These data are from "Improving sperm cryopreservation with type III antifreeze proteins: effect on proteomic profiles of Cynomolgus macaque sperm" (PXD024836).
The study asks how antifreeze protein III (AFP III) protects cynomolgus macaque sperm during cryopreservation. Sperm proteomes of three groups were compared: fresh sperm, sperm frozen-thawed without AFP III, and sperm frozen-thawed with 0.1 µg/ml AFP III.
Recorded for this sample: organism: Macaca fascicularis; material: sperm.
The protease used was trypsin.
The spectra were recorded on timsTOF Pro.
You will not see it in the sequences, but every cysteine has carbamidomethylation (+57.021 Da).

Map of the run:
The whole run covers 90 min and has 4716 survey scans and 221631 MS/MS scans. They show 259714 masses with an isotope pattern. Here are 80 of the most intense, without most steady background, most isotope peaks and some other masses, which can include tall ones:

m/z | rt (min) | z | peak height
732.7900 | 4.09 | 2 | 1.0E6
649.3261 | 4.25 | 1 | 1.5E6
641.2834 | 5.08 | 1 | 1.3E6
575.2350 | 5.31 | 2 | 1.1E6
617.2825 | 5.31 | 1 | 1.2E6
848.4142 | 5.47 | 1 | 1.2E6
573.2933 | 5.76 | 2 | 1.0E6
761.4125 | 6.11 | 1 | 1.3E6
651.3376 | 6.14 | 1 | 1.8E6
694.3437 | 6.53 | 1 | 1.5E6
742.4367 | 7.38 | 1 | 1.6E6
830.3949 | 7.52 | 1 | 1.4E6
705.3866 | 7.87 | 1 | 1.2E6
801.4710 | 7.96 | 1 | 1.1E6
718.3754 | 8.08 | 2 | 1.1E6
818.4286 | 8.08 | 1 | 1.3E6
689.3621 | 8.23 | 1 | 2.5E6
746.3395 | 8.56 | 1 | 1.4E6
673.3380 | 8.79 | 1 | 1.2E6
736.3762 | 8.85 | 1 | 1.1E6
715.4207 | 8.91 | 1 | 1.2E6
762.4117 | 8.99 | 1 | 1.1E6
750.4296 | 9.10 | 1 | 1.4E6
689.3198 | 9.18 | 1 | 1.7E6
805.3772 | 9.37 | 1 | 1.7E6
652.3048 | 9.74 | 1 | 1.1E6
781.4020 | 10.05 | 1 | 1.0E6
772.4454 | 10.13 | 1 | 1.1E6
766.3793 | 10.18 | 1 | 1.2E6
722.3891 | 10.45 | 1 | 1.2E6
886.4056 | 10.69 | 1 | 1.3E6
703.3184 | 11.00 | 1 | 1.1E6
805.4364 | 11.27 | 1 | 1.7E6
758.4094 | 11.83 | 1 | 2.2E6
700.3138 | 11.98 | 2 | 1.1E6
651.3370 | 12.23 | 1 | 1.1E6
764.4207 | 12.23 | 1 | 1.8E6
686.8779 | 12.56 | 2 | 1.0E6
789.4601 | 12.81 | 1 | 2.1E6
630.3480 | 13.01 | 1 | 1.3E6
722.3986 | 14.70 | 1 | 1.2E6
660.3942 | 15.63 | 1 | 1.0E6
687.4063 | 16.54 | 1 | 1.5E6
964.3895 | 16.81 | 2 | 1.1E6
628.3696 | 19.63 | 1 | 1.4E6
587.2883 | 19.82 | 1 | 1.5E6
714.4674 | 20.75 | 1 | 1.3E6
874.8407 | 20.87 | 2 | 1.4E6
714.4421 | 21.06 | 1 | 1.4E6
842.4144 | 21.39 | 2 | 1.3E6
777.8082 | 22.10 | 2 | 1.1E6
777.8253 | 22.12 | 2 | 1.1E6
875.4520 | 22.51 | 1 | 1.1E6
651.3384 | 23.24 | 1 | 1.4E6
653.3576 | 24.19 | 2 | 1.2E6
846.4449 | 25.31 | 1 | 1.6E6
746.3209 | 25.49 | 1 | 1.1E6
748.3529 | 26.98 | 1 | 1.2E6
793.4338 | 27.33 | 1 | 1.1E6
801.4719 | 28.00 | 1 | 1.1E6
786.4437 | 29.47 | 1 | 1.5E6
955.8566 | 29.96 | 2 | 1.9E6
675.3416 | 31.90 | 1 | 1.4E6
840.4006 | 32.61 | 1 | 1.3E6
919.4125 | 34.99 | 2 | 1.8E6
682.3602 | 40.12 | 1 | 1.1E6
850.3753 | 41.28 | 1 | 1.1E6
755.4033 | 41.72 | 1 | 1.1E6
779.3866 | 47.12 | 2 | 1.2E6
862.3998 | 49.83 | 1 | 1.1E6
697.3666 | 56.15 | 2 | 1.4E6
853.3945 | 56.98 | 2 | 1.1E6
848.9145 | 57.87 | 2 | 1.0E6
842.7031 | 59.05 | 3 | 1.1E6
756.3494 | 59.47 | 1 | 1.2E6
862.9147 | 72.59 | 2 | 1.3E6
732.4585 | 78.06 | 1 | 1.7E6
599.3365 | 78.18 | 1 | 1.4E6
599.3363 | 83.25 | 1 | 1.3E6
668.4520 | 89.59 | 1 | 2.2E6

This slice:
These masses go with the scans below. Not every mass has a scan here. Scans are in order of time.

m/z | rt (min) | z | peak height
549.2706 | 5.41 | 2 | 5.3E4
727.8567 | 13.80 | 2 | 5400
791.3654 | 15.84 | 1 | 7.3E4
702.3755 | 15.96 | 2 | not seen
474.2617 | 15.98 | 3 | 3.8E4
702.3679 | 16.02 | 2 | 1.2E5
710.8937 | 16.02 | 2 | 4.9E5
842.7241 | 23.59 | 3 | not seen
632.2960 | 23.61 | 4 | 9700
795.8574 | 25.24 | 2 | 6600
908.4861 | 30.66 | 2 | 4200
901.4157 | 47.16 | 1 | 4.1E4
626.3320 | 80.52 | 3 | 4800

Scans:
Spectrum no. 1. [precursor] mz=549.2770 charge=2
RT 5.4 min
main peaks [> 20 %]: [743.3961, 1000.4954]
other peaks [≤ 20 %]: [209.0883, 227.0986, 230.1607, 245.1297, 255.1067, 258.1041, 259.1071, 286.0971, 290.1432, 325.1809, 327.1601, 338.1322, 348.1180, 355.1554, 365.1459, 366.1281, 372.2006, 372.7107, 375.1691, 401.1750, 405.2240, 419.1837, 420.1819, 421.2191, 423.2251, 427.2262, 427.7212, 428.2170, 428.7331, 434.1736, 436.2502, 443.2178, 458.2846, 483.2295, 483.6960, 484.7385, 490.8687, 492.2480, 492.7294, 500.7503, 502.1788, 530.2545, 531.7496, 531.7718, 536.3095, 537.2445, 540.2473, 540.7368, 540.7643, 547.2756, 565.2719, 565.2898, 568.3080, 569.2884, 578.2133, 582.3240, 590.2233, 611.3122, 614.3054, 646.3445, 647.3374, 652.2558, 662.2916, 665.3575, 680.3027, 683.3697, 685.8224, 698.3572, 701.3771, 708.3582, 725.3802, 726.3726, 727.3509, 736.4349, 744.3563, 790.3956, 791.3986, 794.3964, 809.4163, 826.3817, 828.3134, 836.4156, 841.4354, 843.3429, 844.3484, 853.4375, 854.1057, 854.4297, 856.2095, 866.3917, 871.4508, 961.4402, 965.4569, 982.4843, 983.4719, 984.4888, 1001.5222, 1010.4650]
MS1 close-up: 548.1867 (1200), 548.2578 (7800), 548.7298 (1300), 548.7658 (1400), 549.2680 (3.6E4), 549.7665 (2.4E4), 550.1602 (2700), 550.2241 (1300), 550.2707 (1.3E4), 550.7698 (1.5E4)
Leading candidate: PEQPVKEDR
P(correct): 0.99
Identified fragments:
- 743.40: y6
- 1000.50: y8
- 646.34: y5
- 854.43: y7-NH3
- 871.45: y7
- 547.28: y4
- 355.16: b3
- 427.72: y7-NH3++
- 427.23: y7-H2O++
- 530.25: y4-NH3
- 726.37: y6-NH3
- 725.38: y6-H2O
- 853.44: y7-H2O
- 290.14: y2
- 983.47: y8-NH3
- 419.18: y3
- 540.76: parent-NH3++
- 500.75: y8++
- 327.16: a3
- 401.18: y3-H2O
- 227.10: b2
- 209.09: b2-H2O
- 338.13: b3-NH3
- 569.29: int. PVKED
- 372.20: y6++
- 790.40: b7-H2O
- 325.18: int. QPV
- 982.48: y8-H2O
- 258.10: int. EQ

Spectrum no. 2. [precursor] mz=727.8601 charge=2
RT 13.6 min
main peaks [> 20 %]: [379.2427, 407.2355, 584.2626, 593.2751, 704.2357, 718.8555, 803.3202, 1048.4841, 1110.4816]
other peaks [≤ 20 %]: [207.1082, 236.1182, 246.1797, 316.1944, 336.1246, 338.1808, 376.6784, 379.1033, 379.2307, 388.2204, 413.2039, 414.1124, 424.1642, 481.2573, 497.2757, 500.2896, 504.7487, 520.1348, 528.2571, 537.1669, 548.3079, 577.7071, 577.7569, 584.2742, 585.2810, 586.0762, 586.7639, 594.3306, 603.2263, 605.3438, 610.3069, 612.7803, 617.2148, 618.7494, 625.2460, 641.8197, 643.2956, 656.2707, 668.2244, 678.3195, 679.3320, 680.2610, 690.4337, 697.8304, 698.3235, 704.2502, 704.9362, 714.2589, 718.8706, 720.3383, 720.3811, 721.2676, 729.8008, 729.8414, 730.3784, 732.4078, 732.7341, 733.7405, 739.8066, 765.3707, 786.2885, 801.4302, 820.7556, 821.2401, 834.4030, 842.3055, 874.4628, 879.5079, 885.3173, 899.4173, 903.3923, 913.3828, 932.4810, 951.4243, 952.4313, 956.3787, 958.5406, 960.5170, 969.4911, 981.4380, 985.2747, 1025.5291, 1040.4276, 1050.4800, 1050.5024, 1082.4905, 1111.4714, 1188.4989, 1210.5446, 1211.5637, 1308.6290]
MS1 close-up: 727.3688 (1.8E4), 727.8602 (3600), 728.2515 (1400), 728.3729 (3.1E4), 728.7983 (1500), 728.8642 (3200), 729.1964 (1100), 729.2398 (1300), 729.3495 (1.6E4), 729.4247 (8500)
Leading candidate: VGIHPTCSEEVVK
P(correct): 0.99
Identified fragments:
- 1048.48: y9
- 407.24: b4
- 593.28: y10++
- 379.24: a4
- 1110.48: b10
- 952.43: y8 isotope
- 678.32: y12++
- 951.42: y8
- 718.87: parent-H2O++
- 704.25: int. PTCSEE
- 246.18: y2
- 605.34: b6
- 584.27: y10-H2O++
- 834.40: b8-H2O
- 981.44: b9
- 1308.63: b12
- 765.37: b7
- 1082.49: a10

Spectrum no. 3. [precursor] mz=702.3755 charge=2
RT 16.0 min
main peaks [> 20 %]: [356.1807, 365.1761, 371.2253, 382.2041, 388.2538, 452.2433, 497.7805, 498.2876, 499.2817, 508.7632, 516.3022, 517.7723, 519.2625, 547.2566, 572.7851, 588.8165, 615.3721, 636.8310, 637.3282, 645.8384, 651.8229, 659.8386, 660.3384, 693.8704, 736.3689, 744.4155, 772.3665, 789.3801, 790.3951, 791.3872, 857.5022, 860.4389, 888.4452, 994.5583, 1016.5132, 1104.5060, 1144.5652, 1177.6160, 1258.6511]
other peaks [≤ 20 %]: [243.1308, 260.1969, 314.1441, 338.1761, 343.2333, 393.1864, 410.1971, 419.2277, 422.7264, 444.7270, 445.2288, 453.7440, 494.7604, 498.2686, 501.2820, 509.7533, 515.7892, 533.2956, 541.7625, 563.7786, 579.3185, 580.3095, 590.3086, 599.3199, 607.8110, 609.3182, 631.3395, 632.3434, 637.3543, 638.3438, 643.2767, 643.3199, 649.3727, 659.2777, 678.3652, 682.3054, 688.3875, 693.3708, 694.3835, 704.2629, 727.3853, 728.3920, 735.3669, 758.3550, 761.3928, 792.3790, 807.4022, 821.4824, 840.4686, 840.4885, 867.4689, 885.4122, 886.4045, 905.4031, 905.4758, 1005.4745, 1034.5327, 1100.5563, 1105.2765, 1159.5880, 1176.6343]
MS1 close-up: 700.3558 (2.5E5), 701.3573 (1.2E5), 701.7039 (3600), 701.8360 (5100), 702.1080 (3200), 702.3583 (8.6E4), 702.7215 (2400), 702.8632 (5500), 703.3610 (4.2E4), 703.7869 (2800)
Leading candidate: LNQ[-17.0265]AHLEVQQLK
P(correct): 0.70
Identified fragments:
- 744.42: y6
- 1016.51: b9
- 789.38: b7
- 637.33: y11-NH3++
- 857.50: y7
- 994.56: y8
- 572.79: b10++
- 660.34: b6
- 547.26: b5
- 693.87: parent-NH3++
- 888.45: b8
- 645.84: y11++
- 1144.57: b10
- 636.83: y11-H2O++
- 519.26: a5
- 388.25: y3
- 371.23: y3-NH3
- 516.30: y4
- 588.82: y10++
- 508.76: b9++
- 499.28: y4-NH3
- 615.37: y5
- 497.78: y8++
- 382.20: a4
- 772.37: b7-NH3
- 643.32: b6-NH3
- 1176.63: y10
- 693.37: parent-H2O++
- 632.34: a6
- 410.20: b4
- 260.20: y2
- 243.13: int. LE
- 840.49: y7-NH3
- 727.39: y6-NH3
- 533.30: y9++
- 580.31: y10-NH3++
- 444.73: b8++
- 1159.59: y10-NH3
- 563.78: b10-H2O++

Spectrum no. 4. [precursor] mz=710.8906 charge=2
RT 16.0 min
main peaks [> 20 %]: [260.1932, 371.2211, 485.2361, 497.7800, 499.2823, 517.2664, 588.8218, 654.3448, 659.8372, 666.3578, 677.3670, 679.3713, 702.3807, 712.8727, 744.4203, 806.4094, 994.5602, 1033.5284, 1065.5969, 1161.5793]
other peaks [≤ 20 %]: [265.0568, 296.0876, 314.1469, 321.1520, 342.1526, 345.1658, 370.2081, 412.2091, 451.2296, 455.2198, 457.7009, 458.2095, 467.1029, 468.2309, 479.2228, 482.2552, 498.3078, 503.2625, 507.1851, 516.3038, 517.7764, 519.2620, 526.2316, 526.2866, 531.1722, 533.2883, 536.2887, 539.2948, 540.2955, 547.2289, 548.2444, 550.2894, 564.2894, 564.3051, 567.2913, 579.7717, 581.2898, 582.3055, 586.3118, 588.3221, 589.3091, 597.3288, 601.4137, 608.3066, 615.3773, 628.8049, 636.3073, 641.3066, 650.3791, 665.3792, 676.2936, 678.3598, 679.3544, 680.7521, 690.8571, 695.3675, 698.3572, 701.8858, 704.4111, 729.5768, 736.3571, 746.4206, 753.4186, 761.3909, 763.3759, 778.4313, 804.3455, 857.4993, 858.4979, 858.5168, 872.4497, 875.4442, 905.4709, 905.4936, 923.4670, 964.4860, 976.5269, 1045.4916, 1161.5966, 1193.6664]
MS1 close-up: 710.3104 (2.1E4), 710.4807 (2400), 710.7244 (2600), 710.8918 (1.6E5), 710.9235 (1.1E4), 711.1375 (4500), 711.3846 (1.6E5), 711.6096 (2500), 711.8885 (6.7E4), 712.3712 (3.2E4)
Leading candidate: LNQAHLEVQQLK
P(correct): 0.99
Identified fragments:
- 806.41: b7
- 994.56: y8
- 702.38: parent-NH3++
- 1033.53: b9
- 677.37: b6
- 1065.60: y9
- 497.78: y8++
- 588.82: y10-NH3++
- 654.34: y11++
- 744.42: y6
- 260.19: y2
- 371.22: y3-NH3
- 517.27: b9++
- 499.28: y4-NH3
- 536.29: a5
- 564.29: b5
- 516.30: y4
- 1193.67: y10
- 701.89: parent-H2O++
- 581.29: b10++
- 370.21: int. QQL
- 857.50: y7
- 858.50: y7 isotope
- 451.23: int. AHLE
- 597.33: y10++
- 588.32: y10-H2O++
- 1161.60: b10
- 905.49: b8
- 615.38: y5

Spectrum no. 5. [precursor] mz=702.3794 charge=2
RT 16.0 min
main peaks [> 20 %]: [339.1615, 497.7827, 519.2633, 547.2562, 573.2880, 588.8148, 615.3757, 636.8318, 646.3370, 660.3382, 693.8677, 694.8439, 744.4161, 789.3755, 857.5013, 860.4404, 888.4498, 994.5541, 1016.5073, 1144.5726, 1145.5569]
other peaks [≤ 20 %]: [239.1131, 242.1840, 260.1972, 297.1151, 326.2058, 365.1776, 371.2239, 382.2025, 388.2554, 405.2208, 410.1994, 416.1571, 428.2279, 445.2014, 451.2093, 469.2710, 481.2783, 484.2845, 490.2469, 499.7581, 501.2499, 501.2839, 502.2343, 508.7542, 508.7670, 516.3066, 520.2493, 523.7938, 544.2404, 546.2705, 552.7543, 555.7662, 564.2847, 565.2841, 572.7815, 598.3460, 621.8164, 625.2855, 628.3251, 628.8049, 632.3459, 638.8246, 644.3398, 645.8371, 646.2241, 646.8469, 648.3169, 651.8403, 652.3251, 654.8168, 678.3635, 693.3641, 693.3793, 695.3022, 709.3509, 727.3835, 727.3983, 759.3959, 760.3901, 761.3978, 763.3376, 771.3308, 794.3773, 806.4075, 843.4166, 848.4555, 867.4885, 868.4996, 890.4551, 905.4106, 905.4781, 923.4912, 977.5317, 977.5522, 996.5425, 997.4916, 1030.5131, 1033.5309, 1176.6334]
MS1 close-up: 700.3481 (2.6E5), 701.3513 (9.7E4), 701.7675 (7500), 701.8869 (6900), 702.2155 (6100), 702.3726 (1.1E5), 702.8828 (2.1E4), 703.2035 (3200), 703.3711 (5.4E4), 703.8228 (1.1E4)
Compared with scan 4, this peptide measures about 17.02 Da lighter. The peaks in common include that scan's y2, y4, y5, y6, y7, y8 and y8++. Moved by the same mass, divided by the ion's charge: scan 4's b5 to 547.26, b6 to 660.34, b7 to 789.38, b9 to 1016.51, b9++ to 508.75.
Leading candidate: LNQ[-17.0265]AHLEVQQLK
P(correct): 0.70
Also possible: LN[-17.0265]QAHLEVQQLK (confidence 0.05)
The peaks do not settle the modification site.
Identified fragments, assuming the first:
- 857.50: y7
- 547.26: b5
- 888.45: b8
- 994.55: y8
- 744.42: y6
- 789.38: b7
- 660.34: b6
- 1144.57: b10
- 693.87: parent-NH3++
- 636.83: y11-H2O++
- 1016.51: b9
- 519.26: a5
- 339.16: b3
- 497.78: y8++
- 615.38: y5
- 588.81: y10++
- 632.35: a6
- 516.31: y4
- 371.22: y3-NH3
- 297.12: int. NQ[-17.0265]A
- 1176.63: y10
- 410.20: b4
- 598.35: y5-NH3
- 382.20: a4
- 469.27: int. VQQL
- 260.20: y2
- 645.84: y11++
- 508.75: b9++
- 572.78: b10++
- 693.38: parent-H2O++
- 388.26: y3
- 977.53: y8-NH3
- 499.76: b9-H2O++
- 727.40: y6-NH3
- 242.18: y2-H2O

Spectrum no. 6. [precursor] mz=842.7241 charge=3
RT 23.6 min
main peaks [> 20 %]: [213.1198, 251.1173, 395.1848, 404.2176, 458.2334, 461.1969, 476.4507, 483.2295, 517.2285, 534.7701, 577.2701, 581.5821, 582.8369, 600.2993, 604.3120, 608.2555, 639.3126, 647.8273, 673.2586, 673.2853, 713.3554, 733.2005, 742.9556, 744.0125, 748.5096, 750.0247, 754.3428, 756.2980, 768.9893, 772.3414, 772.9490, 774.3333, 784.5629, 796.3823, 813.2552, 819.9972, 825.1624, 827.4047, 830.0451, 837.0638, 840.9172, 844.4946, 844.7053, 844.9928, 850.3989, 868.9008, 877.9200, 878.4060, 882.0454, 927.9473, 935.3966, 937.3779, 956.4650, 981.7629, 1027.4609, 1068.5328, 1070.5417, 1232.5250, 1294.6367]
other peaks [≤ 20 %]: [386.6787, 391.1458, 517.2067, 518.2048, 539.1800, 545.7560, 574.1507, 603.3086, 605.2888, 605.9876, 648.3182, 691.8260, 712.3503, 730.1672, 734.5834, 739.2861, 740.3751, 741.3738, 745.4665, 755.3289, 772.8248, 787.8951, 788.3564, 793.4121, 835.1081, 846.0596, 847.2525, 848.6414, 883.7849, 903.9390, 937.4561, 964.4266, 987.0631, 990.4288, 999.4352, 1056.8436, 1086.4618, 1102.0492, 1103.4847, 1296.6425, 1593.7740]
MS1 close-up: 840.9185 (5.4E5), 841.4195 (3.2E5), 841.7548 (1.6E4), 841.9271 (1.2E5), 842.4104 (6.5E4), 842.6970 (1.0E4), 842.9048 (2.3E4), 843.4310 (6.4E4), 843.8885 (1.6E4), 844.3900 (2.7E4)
Leading candidate: FMEQHVYPAEPELQSHQASAAR
P(correct): 0.90
Identified fragments:
- 772.34: b6
- 935.40: b7
- 647.83: y12++
- 827.40: y8
- 877.92: y16++
- 404.22: y4
- 461.20: int. YPAE
- 1068.53: y10
- 796.38: y15++
- 1294.64: y12
- 750.02: y20+++
- 639.31: y12-NH3++
- 534.77: y10++
- 837.06: parent-NH3+++
- 251.12: a2
- 458.23: y5-NH3
- 1232.53: b10
- 868.90: y16-H2O++
- 850.40: b14++
- 608.26: b10-NH3++
- 754.34: b6-H2O
- 673.29: b5
- 1103.48: b9
- 712.35: y13++
- 755.33: b6-NH3
- 937.46: y9-H2O
- 603.31: y6
- 787.90: y15-NH3++
- 518.20: b4-H2O
- 386.68: b6++
- 1086.46: b9-NH3
- 740.38: y7

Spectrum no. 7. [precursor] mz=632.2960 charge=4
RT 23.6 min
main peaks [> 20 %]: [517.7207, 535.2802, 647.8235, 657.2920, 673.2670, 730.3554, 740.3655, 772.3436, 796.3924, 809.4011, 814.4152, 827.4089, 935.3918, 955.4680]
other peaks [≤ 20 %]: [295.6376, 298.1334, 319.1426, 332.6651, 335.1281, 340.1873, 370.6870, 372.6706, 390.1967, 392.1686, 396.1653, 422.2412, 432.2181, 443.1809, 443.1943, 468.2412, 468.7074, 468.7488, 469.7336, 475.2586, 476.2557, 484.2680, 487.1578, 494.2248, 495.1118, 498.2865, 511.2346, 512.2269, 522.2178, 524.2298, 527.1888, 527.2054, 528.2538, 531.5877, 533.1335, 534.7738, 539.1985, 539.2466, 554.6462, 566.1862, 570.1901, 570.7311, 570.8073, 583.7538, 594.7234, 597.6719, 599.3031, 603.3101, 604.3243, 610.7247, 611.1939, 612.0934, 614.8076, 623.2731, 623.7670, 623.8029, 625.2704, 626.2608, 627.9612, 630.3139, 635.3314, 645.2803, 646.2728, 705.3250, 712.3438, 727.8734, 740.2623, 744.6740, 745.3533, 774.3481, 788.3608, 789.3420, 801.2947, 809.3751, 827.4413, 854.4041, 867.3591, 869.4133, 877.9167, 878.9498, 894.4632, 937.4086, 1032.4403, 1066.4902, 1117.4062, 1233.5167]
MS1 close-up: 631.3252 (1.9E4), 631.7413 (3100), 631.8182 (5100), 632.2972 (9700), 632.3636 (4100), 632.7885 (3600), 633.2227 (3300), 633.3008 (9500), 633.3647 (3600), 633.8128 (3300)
The same neutral mass as scan 6, in a different charge state and at about the same time. Shared peaks include scan 6's y6, y7, y8, y10++, y12++, y13++, y15++ and y16++.
Leading candidate: FMEQHVYPAEPELQSHQASAAR
P(correct): 0.99
Identified fragments:
- 647.82: y12++
- 809.40: y8-H2O
- 827.41: y8
- 935.39: b7
- 955.47: y9
- 673.27: b5
- 772.34: b6
- 740.37: y7
- 796.39: y15++
- 535.28: y10++ isotope
- 524.23: int. PAEPE
- 603.31: y6
- 877.92: y16++
- 475.26: y5
- 534.77: y10++
- 1032.44: b8
- 370.69: y7++
- 712.34: y13++
- 645.28: a5
- 869.41: y16-NH3++
- 469.73: y9-NH3++
- 528.25: int. QHVY
- 468.24: int. PELQ
- 432.22: y12+++
- 599.30: y11++

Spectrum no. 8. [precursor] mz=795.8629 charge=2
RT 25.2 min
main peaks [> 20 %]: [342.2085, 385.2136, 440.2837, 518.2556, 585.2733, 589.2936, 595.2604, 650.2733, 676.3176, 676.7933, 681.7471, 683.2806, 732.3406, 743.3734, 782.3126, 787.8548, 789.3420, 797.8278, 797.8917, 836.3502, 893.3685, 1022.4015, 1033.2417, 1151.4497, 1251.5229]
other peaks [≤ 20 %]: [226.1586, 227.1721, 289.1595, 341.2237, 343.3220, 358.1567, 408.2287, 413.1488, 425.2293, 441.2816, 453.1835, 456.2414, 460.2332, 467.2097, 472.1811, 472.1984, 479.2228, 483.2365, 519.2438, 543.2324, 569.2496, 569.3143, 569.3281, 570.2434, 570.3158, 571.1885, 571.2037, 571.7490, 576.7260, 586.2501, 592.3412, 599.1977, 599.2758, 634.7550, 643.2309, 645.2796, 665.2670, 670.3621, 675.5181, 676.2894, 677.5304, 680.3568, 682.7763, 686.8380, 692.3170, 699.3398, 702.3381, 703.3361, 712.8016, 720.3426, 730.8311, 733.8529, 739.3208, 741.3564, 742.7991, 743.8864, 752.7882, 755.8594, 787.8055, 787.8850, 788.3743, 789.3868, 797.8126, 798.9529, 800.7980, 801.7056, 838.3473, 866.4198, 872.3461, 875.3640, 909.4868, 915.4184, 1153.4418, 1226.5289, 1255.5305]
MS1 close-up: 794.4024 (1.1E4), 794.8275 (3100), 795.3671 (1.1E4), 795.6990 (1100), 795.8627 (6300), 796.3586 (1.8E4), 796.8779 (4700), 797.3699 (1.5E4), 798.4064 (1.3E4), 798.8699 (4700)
Leading candidate: LLNVEEGCSADEVR
P(correct): 0.99
Identified fragments:
- 1151.45: y10
- 893.37: y8
- 676.32: y6
- 440.28: b4
- 1022.40: y9
- 385.21: y3-H2O
- 518.26: y4
- 836.35: y7
- 589.29: y5
- 739.32: y13++
- 682.78: y12++
- 680.36: b6-H2O
- 875.36: y8-H2O
- 569.33: b5
- 341.22: b3
- 227.17: b2
- 456.24: int. LNVE
- 472.20: int. NVEE
- 915.42: b8
- 358.16: int. VEE
- 730.83: y13-NH3++

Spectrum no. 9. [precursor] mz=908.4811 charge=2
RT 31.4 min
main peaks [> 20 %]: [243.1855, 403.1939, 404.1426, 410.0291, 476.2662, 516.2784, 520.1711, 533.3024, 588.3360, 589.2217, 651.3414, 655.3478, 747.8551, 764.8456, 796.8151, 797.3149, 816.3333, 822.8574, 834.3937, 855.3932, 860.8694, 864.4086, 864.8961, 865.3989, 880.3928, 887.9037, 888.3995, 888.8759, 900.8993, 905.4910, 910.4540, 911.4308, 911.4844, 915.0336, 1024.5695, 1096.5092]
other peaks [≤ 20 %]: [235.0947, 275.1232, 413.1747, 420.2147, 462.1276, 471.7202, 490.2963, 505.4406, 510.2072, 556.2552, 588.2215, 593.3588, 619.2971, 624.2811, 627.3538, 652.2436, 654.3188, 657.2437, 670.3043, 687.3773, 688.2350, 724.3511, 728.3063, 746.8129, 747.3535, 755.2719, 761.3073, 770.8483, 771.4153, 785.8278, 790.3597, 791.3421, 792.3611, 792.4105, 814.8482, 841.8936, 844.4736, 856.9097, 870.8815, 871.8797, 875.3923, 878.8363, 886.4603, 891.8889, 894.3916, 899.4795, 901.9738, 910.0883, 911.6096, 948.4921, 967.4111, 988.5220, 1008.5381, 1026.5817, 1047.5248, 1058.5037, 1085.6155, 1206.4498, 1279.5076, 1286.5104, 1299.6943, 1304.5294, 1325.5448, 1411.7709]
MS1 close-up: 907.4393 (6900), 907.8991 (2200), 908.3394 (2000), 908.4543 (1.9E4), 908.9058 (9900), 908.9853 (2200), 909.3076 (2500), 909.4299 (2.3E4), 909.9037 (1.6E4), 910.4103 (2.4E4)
Leading candidate: no confident match

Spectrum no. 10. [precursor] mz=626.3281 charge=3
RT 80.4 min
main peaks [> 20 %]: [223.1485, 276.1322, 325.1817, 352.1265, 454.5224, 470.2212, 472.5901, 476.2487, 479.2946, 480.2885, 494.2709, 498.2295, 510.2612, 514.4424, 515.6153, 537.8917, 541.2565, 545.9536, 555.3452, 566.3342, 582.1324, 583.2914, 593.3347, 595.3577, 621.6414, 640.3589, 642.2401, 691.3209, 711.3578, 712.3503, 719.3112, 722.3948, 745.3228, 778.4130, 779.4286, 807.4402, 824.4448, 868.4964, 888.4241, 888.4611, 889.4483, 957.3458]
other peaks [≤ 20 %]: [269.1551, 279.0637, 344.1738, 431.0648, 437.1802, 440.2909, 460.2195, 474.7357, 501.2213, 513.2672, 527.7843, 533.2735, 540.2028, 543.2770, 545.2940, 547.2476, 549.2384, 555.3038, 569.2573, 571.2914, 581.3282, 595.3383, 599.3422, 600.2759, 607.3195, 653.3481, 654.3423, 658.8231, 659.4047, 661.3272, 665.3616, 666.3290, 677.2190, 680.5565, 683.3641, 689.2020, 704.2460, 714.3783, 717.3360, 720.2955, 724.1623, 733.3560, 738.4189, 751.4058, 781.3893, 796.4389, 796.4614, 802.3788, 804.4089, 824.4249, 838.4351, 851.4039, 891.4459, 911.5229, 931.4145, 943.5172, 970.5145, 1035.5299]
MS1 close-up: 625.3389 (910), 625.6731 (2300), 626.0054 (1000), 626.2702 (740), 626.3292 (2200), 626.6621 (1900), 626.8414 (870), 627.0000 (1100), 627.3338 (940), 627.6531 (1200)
Leading candidate: APDSGLLGLFQGQNPLLH
P(correct): 0.90
Identified fragments:
- 824.44: b9
- 479.29: y4
- 541.26: b6
- 593.33: y5
- 711.36: b8
- 778.41: y7
- 889.45: y8-NH3
- 683.36: a8
- 269.16: y2
- 654.34: b7

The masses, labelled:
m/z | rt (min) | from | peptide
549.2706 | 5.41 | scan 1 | PEQPVKEDR
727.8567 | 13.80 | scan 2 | VGIHPTCSEEVVK
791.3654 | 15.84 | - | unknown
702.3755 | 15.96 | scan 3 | LNQ[-17.0265]AHLEVQQLK (uncertain)
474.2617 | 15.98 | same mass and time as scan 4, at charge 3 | LNQAHLEVQQLK
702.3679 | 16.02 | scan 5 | LNQ[-17.0265]AHLEVQQLK (uncertain)
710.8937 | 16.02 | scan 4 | LNQAHLEVQQLK
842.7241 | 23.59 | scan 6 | FMEQHVYPAEPELQSHQASAAR
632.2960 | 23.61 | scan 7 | FMEQHVYPAEPELQSHQASAAR
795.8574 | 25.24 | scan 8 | LLNVEEGCSADEVR
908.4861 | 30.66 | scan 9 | unknown
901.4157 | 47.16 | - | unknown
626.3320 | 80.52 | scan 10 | APDSGLLGLFQGQNPLLH